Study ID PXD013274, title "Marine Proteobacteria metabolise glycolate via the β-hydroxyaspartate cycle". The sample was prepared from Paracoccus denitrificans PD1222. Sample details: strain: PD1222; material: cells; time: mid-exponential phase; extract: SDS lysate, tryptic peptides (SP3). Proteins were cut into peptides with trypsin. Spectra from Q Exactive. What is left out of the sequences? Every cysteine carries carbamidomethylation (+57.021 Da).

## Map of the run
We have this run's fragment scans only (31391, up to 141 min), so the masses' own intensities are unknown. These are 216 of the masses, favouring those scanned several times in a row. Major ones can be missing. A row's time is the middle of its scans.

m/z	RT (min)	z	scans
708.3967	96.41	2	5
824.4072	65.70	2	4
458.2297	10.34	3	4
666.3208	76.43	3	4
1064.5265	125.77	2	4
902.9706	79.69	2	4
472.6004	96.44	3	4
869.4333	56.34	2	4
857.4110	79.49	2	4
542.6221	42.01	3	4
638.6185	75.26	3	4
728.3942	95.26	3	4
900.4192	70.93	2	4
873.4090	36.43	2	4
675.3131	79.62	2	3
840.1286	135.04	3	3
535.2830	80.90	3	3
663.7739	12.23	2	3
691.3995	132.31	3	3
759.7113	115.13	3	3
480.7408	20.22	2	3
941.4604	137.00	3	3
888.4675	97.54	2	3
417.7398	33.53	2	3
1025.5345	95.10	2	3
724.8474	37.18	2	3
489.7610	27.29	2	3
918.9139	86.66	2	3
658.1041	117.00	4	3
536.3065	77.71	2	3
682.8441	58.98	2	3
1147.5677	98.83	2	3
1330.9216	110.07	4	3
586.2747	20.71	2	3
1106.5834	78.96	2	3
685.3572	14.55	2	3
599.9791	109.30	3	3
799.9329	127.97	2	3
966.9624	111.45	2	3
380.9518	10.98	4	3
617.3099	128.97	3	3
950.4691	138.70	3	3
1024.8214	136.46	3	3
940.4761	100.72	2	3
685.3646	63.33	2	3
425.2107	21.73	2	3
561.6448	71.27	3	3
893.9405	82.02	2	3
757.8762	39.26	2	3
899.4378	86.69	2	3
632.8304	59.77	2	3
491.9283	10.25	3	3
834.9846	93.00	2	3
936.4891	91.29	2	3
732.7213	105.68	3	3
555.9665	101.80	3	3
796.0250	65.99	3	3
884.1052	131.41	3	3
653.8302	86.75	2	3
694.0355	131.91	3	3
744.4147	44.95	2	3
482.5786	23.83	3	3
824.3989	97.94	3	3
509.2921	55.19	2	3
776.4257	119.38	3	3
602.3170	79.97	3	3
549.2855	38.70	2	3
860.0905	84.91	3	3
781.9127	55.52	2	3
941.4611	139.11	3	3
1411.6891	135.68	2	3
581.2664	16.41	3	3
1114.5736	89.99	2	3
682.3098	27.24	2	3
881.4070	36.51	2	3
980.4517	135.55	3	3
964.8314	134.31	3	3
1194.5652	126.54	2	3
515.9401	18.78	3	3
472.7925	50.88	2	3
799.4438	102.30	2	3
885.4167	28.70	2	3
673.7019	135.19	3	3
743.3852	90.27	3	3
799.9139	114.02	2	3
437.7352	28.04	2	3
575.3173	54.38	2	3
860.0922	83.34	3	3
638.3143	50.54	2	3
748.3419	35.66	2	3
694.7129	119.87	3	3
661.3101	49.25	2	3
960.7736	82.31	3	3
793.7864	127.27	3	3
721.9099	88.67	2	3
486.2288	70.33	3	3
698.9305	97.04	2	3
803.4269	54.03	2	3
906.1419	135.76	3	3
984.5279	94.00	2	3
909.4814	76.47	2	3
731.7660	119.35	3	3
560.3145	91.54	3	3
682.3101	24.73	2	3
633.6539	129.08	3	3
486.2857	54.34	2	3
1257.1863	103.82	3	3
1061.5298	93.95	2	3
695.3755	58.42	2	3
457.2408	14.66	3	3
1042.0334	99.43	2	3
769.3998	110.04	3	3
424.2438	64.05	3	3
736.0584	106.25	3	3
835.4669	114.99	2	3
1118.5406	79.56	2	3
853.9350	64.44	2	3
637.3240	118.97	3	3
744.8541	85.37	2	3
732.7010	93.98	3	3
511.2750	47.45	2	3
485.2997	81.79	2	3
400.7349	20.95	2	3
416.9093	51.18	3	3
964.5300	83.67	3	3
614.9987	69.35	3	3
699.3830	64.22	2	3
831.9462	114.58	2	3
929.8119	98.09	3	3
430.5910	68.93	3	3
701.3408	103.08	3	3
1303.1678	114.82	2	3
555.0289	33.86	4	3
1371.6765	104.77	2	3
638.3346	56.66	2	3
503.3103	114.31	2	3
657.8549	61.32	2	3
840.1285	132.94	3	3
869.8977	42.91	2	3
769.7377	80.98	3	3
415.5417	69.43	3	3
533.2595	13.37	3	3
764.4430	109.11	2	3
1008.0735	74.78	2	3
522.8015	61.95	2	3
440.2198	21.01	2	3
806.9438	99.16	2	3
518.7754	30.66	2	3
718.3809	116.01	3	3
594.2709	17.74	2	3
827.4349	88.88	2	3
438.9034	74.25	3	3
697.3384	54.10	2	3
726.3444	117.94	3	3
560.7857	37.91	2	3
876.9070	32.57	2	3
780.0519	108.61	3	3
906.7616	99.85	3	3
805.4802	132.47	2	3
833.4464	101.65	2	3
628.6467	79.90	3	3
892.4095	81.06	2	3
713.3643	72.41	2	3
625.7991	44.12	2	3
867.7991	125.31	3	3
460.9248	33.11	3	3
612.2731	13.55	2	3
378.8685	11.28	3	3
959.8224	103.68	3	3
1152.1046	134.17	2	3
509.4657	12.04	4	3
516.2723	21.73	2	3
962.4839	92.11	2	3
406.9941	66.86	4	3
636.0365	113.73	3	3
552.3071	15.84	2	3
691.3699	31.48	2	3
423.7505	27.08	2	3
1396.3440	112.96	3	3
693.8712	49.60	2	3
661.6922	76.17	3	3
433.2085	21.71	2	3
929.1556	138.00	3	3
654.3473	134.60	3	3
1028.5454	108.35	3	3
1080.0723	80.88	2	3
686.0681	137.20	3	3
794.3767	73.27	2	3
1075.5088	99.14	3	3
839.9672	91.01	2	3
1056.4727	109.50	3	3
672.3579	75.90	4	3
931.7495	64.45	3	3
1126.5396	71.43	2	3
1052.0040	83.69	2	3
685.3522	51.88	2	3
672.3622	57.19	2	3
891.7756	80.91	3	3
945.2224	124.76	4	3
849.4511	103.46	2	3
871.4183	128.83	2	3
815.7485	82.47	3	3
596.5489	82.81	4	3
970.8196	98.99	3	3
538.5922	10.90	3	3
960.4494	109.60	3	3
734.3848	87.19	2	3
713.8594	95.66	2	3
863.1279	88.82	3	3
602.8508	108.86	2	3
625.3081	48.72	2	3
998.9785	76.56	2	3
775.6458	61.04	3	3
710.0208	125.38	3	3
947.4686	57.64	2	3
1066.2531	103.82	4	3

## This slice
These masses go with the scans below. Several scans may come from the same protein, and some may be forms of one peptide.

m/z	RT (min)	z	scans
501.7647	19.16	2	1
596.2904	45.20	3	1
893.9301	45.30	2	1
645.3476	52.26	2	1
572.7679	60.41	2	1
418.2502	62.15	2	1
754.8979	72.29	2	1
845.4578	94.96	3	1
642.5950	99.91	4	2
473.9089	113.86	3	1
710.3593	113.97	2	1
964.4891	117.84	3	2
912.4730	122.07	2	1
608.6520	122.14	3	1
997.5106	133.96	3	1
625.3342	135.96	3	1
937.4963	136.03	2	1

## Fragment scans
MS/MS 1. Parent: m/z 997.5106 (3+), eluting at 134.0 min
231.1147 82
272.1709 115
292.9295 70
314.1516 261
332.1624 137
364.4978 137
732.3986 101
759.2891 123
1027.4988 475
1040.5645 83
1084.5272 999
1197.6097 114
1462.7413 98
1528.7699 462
ID: MVTVGVETGILTNFPSFIGPEEASELPR
Confidence: good
Protein: Beta-lactamase domain protein (Pden_2228, A1B476)
Annotated peaks:
y2+: 272.17
y9+: 1027.50
y10+: 1084.53
y11+: 1197.61
y14+: 1528.77
b2+: 231.11
b3+: 332.16
b14+: 1462.74
b3-H2O+: 314.15

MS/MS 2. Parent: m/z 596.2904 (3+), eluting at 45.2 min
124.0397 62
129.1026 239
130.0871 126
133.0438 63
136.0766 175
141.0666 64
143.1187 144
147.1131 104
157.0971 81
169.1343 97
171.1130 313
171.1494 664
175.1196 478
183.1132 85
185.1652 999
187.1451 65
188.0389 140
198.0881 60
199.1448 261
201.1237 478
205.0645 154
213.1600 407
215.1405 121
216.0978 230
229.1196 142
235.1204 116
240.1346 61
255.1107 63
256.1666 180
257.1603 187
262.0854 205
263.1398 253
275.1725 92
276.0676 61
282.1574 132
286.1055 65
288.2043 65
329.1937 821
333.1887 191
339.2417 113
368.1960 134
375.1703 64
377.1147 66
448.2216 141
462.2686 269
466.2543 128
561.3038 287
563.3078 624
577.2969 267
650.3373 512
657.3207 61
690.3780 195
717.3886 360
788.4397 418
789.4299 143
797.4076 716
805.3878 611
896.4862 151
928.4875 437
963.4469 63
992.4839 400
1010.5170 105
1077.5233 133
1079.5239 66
ID: VLTCDSTNVFSPHPGR
Confidence: firm
Protein: Beta-lactamase domain protein (Pden_2228, A1B476)
Annotated peaks:
y1+: 175.12
y3+: 329.19
y4+: 466.25
y5+: 563.31
y5++: 282.16
y6+: 650.34
y7+: 797.41
y8+: 896.49
y9+: 1010.52
y12++: 657.32
b2+: 213.16
a2+: 185.17
LTC internal: 375.17
TCD internal: 377.11
NVFS internal: 448.22
immonium C(cam): 133.04
Apparently also in the isolation window: VVGM(+15.99)AGVLDSAR/2 at m/z 595.81, with b2+ 199.14, b3+ 256.17, y3+ 333.19, y5+ 561.30, y7+ 717.39, y10+ 992.48

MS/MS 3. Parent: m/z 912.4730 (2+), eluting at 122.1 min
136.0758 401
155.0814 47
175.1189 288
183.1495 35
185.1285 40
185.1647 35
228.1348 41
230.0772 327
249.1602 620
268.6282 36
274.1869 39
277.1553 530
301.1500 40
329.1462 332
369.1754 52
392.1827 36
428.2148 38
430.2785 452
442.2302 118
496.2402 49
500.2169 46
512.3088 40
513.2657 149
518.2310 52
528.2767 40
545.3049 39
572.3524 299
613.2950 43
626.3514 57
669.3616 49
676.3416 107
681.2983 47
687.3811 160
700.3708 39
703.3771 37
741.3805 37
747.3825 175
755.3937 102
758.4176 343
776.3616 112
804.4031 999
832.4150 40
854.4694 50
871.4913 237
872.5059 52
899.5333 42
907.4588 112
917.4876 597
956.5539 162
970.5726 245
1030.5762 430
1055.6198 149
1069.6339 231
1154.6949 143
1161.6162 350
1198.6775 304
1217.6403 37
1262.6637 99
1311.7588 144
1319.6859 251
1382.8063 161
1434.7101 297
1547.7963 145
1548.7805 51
ID: LYLDGTMLIGAMDGVVR
Confidence: firm
Protein: Beta-lactamase domain protein (Pden_2228, A1B476)
Annotated peaks:
y1+: 175.12
y2+: 274.19
y4+: 430.28
y5+: 545.30
y6+: 676.34
y7+: 747.38
y8+: 804.40
y9+: 917.49
y10+: 1030.58
y11+: 1161.62
y12+: 1262.66
y13+: 1319.69
y14+: 1434.71
y15+: 1547.80
b2+: 277.16
b8+: 907.46
y5-NH3+: 528.28
b7-H2O+: 776.36
a2+: 249.16
YLD internal: 392.18
immonium Y: 136.08
Apparently also in the isolation window: DNVLALEVVLADGQVIR/2 at m/z 912.52, with b2+ 230.08, b3+ 329.15, b4+ 442.23, b5+ 513.27, y5+ 572.35, b6+ 626.35, y6+ 687.38, b7+ 755.39, y7+ 758.42, y9+ 970.57, y10+ 1069.63, y11+ 1198.68, y12+ 1311.76, y13+ 1382.81

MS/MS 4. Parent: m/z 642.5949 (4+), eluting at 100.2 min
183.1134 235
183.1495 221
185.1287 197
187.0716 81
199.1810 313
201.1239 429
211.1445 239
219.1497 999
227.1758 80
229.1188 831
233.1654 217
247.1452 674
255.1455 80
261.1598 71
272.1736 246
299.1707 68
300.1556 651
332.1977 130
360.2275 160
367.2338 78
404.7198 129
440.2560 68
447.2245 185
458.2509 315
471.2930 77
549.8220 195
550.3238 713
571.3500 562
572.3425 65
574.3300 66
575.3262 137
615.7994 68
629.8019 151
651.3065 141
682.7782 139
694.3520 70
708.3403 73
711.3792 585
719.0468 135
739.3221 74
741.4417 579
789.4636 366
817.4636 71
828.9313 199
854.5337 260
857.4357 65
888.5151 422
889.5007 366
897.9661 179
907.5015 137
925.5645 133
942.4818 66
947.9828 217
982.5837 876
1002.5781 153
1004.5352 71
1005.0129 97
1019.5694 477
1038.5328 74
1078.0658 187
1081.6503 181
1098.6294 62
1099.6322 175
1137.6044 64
ID: IDAIFITHGHEDHVGALGLLWPR
Confidence: firm
Protein: Beta-lactamase domain protein (Pden_2228, A1B476)
Annotated peaks:
y2+: 272.17
y3+: 458.25
y6+: 741.44
y7+: 854.53
y8+: 925.56
y9+: 982.58
y10+: 1081.65
y15++: 828.93
y17++: 947.98
y18++: 1004.54
y19++: 1078.07
y19+++: 719.05
b2+: 229.12
b3+: 300.16
b16++: 857.44
b18++: 942.48
y2-NH3+: 255.15
a2+: 201.12
GALG internal: 299.17
AIF internal: 332.20
DAIF internal: 447.22
Apparently also in the isolation window: RLTPENPVMVFAPSVLR/3 at m/z 642.69, with b6+ 711.38, y7+ 789.46, b8+ 907.50, y9+ 1019.57, b10+ 1137.60

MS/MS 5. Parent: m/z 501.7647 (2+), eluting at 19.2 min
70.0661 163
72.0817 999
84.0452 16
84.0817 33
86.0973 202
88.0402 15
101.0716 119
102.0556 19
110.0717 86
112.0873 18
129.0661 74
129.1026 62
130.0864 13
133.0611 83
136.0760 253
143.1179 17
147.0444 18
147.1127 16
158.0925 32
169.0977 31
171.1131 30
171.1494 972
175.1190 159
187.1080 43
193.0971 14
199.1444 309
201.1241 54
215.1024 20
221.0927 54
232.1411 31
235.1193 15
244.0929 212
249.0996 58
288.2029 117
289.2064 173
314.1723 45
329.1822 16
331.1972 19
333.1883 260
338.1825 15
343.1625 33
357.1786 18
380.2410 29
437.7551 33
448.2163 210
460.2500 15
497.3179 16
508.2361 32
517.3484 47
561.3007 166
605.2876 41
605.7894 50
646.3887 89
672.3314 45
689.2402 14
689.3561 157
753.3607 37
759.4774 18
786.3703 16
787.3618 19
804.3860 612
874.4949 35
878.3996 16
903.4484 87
ID: VVDQIDTGR
Confidence: firm
Protein: Beta-lactamase domain protein (Pden_2228, A1B476)
Annotated peaks:
y1+: 175.12
y2+: 232.14
y3+: 333.19
y4+: 448.22
y5+: 561.30
y6+: 689.36
y7+: 804.39
y8+: 903.45
b2+: 199.14
b3+: 314.17
y1-NH3+: 158.09
y6-NH3+: 672.33
y7-H2O+: 786.37
y7-NH3+: 787.36
a2+: 171.15
VD-CO internal: 187.11
VD internal: 215.10
VDQ internal: 343.16
immonium V: 72.08
immonium Q-NH3: 84.05
immonium L/I: 86.10
immonium D: 88.04
immonium Q: 101.07
immonium R-NH3: 112.09
Apparently also in the isolation window: GADIETLRK/2 at m/z 501.78, with b2+ 129.07, y1+ 147.11, b3+ 244.09, b4+ 357.18, y4+ 517.35, y5+ 646.39, y6+ 759.48, y7+ 874.49

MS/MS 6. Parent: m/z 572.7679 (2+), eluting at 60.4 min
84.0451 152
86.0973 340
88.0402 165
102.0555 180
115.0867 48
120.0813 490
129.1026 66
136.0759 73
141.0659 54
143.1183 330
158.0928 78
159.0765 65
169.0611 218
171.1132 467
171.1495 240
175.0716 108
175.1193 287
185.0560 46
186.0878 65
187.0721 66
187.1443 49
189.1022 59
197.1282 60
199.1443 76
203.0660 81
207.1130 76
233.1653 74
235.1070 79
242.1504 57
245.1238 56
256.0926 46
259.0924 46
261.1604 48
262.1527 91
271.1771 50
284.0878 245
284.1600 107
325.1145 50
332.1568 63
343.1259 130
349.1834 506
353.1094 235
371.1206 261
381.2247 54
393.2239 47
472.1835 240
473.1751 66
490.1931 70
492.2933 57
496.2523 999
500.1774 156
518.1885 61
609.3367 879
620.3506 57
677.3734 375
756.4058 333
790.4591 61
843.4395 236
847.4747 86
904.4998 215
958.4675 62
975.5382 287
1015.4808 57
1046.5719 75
ID: EGDSFLFSSR
Confidence: firm
Protein: Beta-lactamase domain protein (Pden_2228, A1B476)
Annotated peaks:
y1+: 175.12
y2+: 262.15
y3+: 349.18
y4+: 496.25
y5+: 609.34
y6+: 756.41
y7+: 843.44
y8+: 958.47
y9+: 1015.48
b2+: 187.07
y1-NH3+: 158.09
y2-NH3+: 245.12
y3-NH3+: 332.16
b2-H2O+: 169.06
b3-H2O+: 284.09
b4-H2O+: 371.12
b5-H2O+: 518.19
a1+: 102.06
a2+: 159.08
SS internal: 175.07
DS-H2O internal: 185.06
DS internal: 203.07
SF-CO internal: 207.11
FL-CO internal: 233.17
SF internal: 235.11
FL internal: 261.16
immonium E-H2O: 84.05
immonium L/I: 86.10
immonium D: 88.04
immonium F: 120.08
Apparently also in the isolation window: VAAGGLGQVFAR/2 at m/z 573.33, with b2+ 171.11, b3+ 242.15, y3+ 393.22, y4+ 492.29, y5+ 620.35, y6+ 677.37, y7+ 790.46, y8+ 847.47, y9+ 904.50, y10+ 975.54, y11+ 1046.57

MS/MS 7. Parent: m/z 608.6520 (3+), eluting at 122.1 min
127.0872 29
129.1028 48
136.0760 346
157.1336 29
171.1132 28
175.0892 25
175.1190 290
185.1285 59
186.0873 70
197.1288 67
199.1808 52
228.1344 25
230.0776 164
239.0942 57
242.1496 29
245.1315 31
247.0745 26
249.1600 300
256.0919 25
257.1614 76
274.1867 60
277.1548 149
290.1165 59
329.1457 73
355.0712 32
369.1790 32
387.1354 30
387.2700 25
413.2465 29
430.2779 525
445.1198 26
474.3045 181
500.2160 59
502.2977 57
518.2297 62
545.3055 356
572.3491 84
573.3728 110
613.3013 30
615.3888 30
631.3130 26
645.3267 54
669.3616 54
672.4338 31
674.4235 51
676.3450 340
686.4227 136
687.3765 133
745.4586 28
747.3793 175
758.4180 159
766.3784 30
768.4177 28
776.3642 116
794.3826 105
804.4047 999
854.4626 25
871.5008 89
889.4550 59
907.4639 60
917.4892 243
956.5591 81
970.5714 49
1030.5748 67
The same neutral mass as scan 3, at another charge and at about the same time. Recurring here: that scan's y2+, y4+, y5+, y6+, y7+, y8+, y9+ and y10+.
ID: LYLDGTMLIGAMDGVVR
Confidence: firm
Protein: Beta-lactamase domain protein (Pden_2228, A1B476)
Annotated peaks:
y1+: 175.12
y2+: 274.19
y4+: 430.28
y5+: 545.31
y6+: 676.35
y7+: 747.38
y8+: 804.40
y9+: 917.49
y10+: 1030.57
b2+: 277.15
b7+: 794.38
b8+: 907.46
y2-NH3+: 257.16
b6-H2O+: 645.33
b7-H2O+: 776.36
b8-H2O+: 889.46
a2+: 249.16
a7+: 766.38
IG internal: 171.11
IGA internal: 242.15
ML internal: 245.13
MD internal: 247.07
GTM internal: 290.12
immonium Y: 136.08

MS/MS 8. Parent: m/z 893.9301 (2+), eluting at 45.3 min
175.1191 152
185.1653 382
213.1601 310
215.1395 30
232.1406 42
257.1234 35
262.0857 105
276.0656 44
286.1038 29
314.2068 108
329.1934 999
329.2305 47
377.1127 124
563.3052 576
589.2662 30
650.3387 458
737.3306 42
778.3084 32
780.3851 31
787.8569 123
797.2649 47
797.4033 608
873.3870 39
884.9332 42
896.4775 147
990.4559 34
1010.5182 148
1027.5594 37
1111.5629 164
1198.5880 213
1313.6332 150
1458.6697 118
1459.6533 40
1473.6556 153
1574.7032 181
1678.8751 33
The same neutral mass as scan 2, in a different charge state and at about the same time. Recurring here: that scan's b2+, y1+, y3+, y5+, y6+, y7+, y8+ and y9+.
ID: VLTCDSTNVFSPHPGR
Confidence: firm
Protein: Beta-lactamase domain protein (Pden_2228, A1B476)
Annotated peaks:
y1+: 175.12
y2+: 232.14
y3+: 329.19
y5+: 563.31
y6+: 650.34
y7+: 797.40
y8+: 896.48
y9+: 1010.52
y10+: 1111.56
y11+: 1198.59
y12+: 1313.63
y13+: 1473.66
y13++: 737.33
y14+: 1574.70
y14++: 787.86
b2+: 213.16
b3+: 314.21
b5+: 589.27
b9+: 990.46
b13+: 1458.67
y7-NH3+: 780.39
a2+: 185.17
prec-H2O++: 884.93
LT internal: 215.14
TC internal: 262.09
CD internal: 276.07
TCD internal: 377.11

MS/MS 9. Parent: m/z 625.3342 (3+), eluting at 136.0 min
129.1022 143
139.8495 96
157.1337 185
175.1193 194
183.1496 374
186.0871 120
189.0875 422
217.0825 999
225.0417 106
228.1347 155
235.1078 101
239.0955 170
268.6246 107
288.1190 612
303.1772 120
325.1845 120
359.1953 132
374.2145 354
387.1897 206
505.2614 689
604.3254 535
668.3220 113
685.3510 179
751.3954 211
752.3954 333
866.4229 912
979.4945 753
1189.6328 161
ID: SEAVLANPLLDFVMAQR
Confidence: firm
Protein: Beta-lactamase domain protein (Pden_2228, A1B476)
Annotated peaks:
y1+: 175.12
y2+: 303.18
y3+: 374.21
y4+: 505.26
y5+: 604.33
y6+: 751.40
y7+: 866.42
y8+: 979.49
y10+: 1189.63
b2+: 217.08
b3+: 288.12
b4+: 387.19
b7+: 685.35
b7-NH3+: 668.32
a2+: 189.09
a4+: 359.20
AN internal: 186.09

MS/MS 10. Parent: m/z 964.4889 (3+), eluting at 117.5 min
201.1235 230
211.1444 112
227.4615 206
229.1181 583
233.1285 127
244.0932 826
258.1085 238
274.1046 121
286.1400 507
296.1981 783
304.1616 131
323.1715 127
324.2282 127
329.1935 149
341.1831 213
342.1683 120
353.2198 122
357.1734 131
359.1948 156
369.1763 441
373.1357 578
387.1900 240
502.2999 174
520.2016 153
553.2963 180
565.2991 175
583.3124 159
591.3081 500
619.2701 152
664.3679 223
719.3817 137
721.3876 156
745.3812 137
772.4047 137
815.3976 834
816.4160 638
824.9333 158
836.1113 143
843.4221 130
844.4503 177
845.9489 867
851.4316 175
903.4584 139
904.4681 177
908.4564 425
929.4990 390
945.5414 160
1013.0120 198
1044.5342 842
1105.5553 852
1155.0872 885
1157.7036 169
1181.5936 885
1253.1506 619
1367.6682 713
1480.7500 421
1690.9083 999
ID: LDGTPVVGEAFDPILWHDIANEGQGIK
Confidence: firm
Protein: Beta-lactamase domain protein (Pden_2228, A1B476)
Annotated peaks:
y5+: 502.30
y7+: 745.38
y8+: 816.42
y9+: 929.50
y10+: 1044.53
y11+: 1181.59
y11++: 591.31
y12+: 1367.67
y13+: 1480.75
y15+: 1690.91
y15++: 845.95
y16++: 903.46
y20++: 1105.56
y21++: 1155.09
y23++: 1253.15
b2+: 229.12
b3+: 286.14
b4+: 387.19
b6+: 583.31
b4-H2O+: 369.18
b6-H2O+: 565.30
b7-H2O+: 664.37
b8-H2O+: 721.39
a2+: 201.12
a4+: 359.19
PI internal: 211.14
NE internal: 244.09
GEA internal: 258.11
DGT internal: 274.10
PVV internal: 296.20
PIL internal: 324.23
PVVG internal: 353.22
PVVGEA internal: 553.30

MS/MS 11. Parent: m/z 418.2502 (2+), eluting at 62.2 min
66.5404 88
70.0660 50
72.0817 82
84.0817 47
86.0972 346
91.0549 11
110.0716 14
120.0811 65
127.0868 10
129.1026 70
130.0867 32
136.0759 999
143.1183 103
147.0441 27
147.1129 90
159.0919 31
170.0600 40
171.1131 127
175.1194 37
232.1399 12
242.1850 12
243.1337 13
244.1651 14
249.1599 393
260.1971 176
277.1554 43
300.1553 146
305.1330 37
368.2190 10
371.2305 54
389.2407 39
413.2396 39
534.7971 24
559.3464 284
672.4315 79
ID: YLGIELK
Confidence: firm
Protein: Beta-lactamase domain protein (Pden_2228, A1B476)
Annotated peaks:
y1+: 147.11
y2+: 260.20
y3+: 389.24
y5+: 559.35
y6+: 672.43
b2+: 277.16
y1-H2O+: 129.10
y1-NH3+: 130.09
y2-H2O+: 242.19
y3-H2O+: 371.23
a2+: 249.16
LG-CO internal: 143.12
LG internal: 171.11
IE internal: 243.13
GIE internal: 300.16
LGIE internal: 413.24
immonium K-NH3: 84.08
immonium L/I: 86.10
immonium Y: 136.08

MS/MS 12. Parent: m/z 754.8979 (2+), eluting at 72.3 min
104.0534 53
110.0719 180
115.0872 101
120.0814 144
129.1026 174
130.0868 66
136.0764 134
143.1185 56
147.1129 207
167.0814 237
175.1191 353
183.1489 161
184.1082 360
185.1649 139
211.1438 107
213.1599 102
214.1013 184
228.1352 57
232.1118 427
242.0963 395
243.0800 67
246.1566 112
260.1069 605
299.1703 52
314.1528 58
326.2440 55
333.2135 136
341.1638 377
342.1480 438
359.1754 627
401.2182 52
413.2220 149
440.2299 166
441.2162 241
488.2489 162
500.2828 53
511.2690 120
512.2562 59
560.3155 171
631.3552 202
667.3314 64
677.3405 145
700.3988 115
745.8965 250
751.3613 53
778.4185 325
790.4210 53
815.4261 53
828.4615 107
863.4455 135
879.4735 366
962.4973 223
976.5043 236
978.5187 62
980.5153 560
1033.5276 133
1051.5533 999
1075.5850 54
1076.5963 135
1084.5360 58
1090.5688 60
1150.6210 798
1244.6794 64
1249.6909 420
ID: QMVVATTFASNIAR
Confidence: firm
Protein: Beta-lactamase domain protein (Pden_2228, A1B476)
Annotated peaks:
y1+: 175.12
y2+: 246.16
y5+: 560.32
y6+: 631.36
y7+: 778.42
y8+: 879.47
y9+: 980.52
y10+: 1051.55
y11+: 1150.62
y12+: 1249.69
b2+: 260.11
b3+: 359.18
y9-H2O+: 962.50
b2-H2O+: 242.10
b2-NH3+: 243.08
b3-H2O+: 341.16
b3-NH3+: 342.15
b4-NH3+: 441.22
b5-H2O+: 511.27
b5-NH3+: 512.26
a2+: 232.11
prec-H2O++: 745.90
NI internal: 228.14
NIA internal: 299.17
immonium M: 104.05
immonium F: 120.08

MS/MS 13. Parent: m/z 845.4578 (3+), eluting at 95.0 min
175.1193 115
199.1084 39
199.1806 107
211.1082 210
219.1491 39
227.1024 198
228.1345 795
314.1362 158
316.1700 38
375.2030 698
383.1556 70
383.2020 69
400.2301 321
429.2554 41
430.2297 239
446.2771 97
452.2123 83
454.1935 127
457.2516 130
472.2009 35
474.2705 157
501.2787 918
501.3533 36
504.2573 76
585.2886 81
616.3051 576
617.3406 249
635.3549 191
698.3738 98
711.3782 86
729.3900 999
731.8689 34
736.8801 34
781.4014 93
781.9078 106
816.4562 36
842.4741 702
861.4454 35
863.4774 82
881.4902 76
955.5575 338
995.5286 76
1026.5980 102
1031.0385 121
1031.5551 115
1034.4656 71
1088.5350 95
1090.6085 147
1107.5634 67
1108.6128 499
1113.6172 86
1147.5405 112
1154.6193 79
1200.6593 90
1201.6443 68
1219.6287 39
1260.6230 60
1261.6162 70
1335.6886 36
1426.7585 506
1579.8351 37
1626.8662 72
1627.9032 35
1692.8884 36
ID: VQFVPISHSIPESSALIIDTPAGR
Confidence: firm
Protein: Beta-lactamase domain protein (Pden_2228, A1B476)
Annotated peaks:
y1+: 175.12
y4+: 400.23
y5+: 501.28
y6+: 616.31
y7+: 729.39
y8+: 842.47
y9+: 955.56
y10+: 1026.60
y11+: 1113.62
y12+: 1200.66
y14+: 1426.76
y16+: 1626.87
y20++: 1031.04
b2+: 228.13
b3+: 375.20
b4+: 474.27
b9+: 995.53
b10+: 1108.61
b13++: 711.38
b16+: 1692.89
y4-NH3+: 383.20
b2-NH3+: 211.11
b4-NH3+: 457.25
b10-H2O+: 1090.61
b15-H2O++: 781.40
b15-NH3++: 781.91
a4+: 446.28
TP internal: 199.11
PE internal: 227.10
PES internal: 314.14
PESSA internal: 472.20
PESSAL internal: 585.29
PISHSI internal: 635.35

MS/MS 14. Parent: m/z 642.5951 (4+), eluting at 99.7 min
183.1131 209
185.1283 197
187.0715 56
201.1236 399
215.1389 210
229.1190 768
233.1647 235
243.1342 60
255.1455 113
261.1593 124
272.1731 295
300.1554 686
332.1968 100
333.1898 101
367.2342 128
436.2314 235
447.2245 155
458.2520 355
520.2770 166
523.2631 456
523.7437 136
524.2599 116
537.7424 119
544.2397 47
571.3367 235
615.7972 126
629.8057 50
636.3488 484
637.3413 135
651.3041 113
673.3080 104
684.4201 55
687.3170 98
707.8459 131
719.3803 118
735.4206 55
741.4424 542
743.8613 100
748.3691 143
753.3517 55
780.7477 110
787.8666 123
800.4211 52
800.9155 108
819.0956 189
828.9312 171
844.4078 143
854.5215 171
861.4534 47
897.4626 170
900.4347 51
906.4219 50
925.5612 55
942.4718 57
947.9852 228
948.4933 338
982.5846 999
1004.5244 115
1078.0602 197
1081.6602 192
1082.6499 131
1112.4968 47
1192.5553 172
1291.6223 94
The same precursor as scan 4. The peaks in common include scan 4's y7+, y8+, y9+, y10+, y15++, y17++, y18++ and y19++.
ID: IDAIFITHGHEDHVGALGLLWPR
Confidence: firm
Protein: Beta-lactamase domain protein (Pden_2228, A1B476)
Annotated peaks:
y2+: 272.17
y3+: 458.25
y4+: 571.34
y5+: 684.42
y6+: 741.44
y7+: 854.52
y8+: 925.56
y9+: 982.58
y10+: 1081.66
y14++: 800.42
y15++: 828.93
y16++: 897.46
y17++: 947.99
y18++: 1004.52
y19++: 1078.06
b2+: 229.12
b3+: 300.16
b13++: 743.86
b18++: 942.47
y2-NH3+: 255.15
a2+: 201.12
AI internal: 185.13
DA internal: 187.07
IT internal: 215.14
IF-CO internal: 233.16
IF internal: 261.16
AIF internal: 332.20
DAIF internal: 447.22
y17++ iso1: 948.49

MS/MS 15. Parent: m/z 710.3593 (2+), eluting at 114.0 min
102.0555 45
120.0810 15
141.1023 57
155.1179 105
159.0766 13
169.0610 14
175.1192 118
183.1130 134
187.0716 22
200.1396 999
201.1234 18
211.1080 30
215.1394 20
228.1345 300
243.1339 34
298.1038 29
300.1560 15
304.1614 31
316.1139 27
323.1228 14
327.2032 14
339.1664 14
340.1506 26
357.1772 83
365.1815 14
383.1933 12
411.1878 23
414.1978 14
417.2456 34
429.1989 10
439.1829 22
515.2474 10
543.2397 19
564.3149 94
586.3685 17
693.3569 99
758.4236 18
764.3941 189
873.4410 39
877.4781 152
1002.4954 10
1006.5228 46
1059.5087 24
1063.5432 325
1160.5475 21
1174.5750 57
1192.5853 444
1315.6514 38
ID: NIEGELAEFLER
Confidence: firm
Protein: Beta-lactamase domain protein (Pden_2228, A1B476)
Annotated peaks:
y1+: 175.12
y2+: 304.16
y3+: 417.25
y4+: 564.31
y5+: 693.36
y6+: 764.39
y7+: 877.48
y8+: 1006.52
y9+: 1063.54
y10+: 1192.59
b2+: 228.13
b3+: 357.18
b4+: 414.20
b5+: 543.24
y10-H2O+: 1174.58
b2-NH3+: 211.11
b3-H2O+: 339.17
b3-NH3+: 340.15
a2+: 200.14
a5+: 515.25
EG-CO internal: 159.08
EG-H2O internal: 169.06
EG internal: 187.07
IE-CO internal: 215.14
IE internal: 243.13
EGE-H2O internal: 298.10
IEG internal: 300.16
EGE internal: 316.11
IEGE internal: 429.20
immonium E: 102.06
immonium F: 120.08

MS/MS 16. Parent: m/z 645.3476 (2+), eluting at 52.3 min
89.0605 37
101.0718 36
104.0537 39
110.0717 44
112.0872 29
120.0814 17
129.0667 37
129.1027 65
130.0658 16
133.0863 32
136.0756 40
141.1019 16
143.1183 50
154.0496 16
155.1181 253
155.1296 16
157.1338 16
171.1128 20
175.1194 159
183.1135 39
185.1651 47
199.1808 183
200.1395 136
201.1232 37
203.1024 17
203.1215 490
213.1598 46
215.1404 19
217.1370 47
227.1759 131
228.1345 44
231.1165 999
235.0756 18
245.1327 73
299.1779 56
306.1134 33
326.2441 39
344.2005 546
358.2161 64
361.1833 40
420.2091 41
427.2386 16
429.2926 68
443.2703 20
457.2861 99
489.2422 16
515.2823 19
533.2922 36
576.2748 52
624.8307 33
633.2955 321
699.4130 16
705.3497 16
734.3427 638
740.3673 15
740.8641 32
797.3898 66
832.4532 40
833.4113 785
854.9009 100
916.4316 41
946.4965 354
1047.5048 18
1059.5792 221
ID: VMLIVTGSQGER
Confidence: firm
Protein: Beta-lactamase domain protein (Pden_2228, A1B476)
Annotated peaks:
y1+: 175.12
y3+: 361.18
y4+: 489.24
y5+: 576.27
y6+: 633.30
y7+: 734.34
y8+: 833.41
y9+: 946.50
y10+: 1059.58
b2+: 231.12
b3+: 344.20
b4+: 457.29
a2+: 203.12
a4+: 429.29
VT-H2O internal: 183.11
IV-CO internal: 185.17
LI-CO internal: 199.18
VT internal: 201.12
IV internal: 213.16
ML-CO internal: 217.14
LI internal: 227.18
ML internal: 245.13
LIV internal: 326.24
MLI internal: 358.22
immonium Q: 101.07
immonium M: 104.05
immonium R-NH3: 112.09

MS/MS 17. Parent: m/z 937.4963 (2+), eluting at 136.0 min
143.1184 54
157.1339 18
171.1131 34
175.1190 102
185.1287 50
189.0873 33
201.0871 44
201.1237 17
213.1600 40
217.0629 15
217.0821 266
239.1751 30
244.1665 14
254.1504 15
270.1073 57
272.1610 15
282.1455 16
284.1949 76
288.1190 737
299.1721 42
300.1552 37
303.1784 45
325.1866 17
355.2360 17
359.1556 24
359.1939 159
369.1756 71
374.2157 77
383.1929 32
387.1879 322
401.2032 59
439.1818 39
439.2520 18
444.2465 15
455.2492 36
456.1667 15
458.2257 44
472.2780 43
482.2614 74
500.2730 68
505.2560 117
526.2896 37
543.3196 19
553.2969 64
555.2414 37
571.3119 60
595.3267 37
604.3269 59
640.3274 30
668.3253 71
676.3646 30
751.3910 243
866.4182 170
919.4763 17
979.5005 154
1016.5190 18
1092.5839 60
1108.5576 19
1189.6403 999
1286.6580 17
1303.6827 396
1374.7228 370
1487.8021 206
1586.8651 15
The same neutral mass as scan 9, in a different charge state and at about the same time. Recurring here: scan 9's y2+, y3+, y4+, y5+, y6+, y7+, y8+ and y10+.
ID: SEAVLANPLLDFVMAQR
Confidence: firm
Protein: Beta-lactamase domain protein (Pden_2228, A1B476)
Annotated peaks:
y1+: 175.12
y2+: 303.18
y3+: 374.22
y4+: 505.26
y5+: 604.33
y6+: 751.39
y7+: 866.42
y8+: 979.50
y9+: 1092.58
y10+: 1189.64
y10++: 595.33
y11+: 1303.68
y12+: 1374.72
y13+: 1487.80
y14+: 1586.87
b2+: 217.08
b3+: 288.12
b4+: 387.19
b5+: 500.27
b6+: 571.31
y11-NH3+: 1286.66
b3-H2O+: 270.11
b4-H2O+: 369.18
b5-H2O+: 482.26
b6-H2O+: 553.30
b7-NH3+: 668.33
a2+: 189.09
a4+: 359.19
a5+: 472.28
AV-CO internal: 143.12
LA-CO internal: 157.13
AV internal: 171.11
LA internal: 185.13
EA internal: 201.09
VL internal: 213.16
EAV-H2O internal: 282.15
AVL internal: 284.19
LAN internal: 299.17
EAV internal: 300.16
NPL internal: 325.19
AVLA internal: 355.24
PLLD internal: 439.25

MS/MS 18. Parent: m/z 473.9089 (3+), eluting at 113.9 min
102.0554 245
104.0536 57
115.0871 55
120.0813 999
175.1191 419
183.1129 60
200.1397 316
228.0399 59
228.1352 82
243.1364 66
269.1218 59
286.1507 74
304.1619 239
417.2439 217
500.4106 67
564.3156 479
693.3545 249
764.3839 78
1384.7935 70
The same neutral mass as scan 15, at another charge and at about the same time. Shared peaks include that scan's b2+, y1+, y2+, y3+, y4+, y5+ and y6+.
ID: NIEGELAEFLER
Confidence: firm
Protein: Beta-lactamase domain protein (Pden_2228, A1B476)
Annotated peaks:
y1+: 175.12
y2+: 304.16
y3+: 417.24
y4+: 564.32
y5+: 693.35
y6+: 764.38
b2+: 228.14
y2-H2O+: 286.15
a2+: 200.14
IE internal: 243.14
immonium E: 102.06
immonium F: 120.08

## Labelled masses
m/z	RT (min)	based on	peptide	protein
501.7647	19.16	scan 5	VVDQIDTGR	Beta-lactamase domain protein (A1B476)
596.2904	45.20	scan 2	VLTCDSTNVFSPHPGR	Beta-lactamase domain protein (A1B476)
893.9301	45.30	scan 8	VLTCDSTNVFSPHPGR	Beta-lactamase domain protein (A1B476)
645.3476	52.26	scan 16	VMLIVTGSQGER	Beta-lactamase domain protein (A1B476)
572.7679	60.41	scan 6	EGDSFLFSSR	Beta-lactamase domain protein (A1B476)
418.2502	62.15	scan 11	YLGIELK	Beta-lactamase domain protein (A1B476)
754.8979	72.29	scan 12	QMVVATTFASNIAR	Beta-lactamase domain protein (A1B476)
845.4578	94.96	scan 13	VQFVPISHSIPESSALIIDTPAGR	Beta-lactamase domain protein (A1B476)
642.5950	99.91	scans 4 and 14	IDAIFITHGHEDHVGALGLLWPR	Beta-lactamase domain protein (A1B476)
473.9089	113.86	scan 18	NIEGELAEFLER	Beta-lactamase domain protein (A1B476)
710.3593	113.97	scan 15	NIEGELAEFLER	Beta-lactamase domain protein (A1B476)
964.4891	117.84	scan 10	LDGTPVVGEAFDPILWHDIANEGQGIK	Beta-lactamase domain protein (A1B476)
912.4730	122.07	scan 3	LYLDGTMLIGAMDGVVR	Beta-lactamase domain protein (A1B476)
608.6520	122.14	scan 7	LYLDGTMLIGAMDGVVR	Beta-lactamase domain protein (A1B476)
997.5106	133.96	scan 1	MVTVGVETGILTNFPSFIGPEEASELPR	Beta-lactamase domain protein (A1B476)
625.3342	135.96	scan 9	SEAVLANPLLDFVMAQR	Beta-lactamase domain protein (A1B476)
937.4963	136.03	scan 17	SEAVLANPLLDFVMAQR	Beta-lactamase domain protein (A1B476)

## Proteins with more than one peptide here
- Scans 1, 2, 3, 4, 5, 6, 7, 8, 9, 10, 11, 12, 13, 14, 15, 16, 17 and 18: 13 peptides of Beta-lactamase domain protein (Pden_2228, A1B476). These scans cover residues 68-90, 136-159, 168-241, 266-293, 296-307, 319-335, 431-456 and 503-514 of its 558 residues.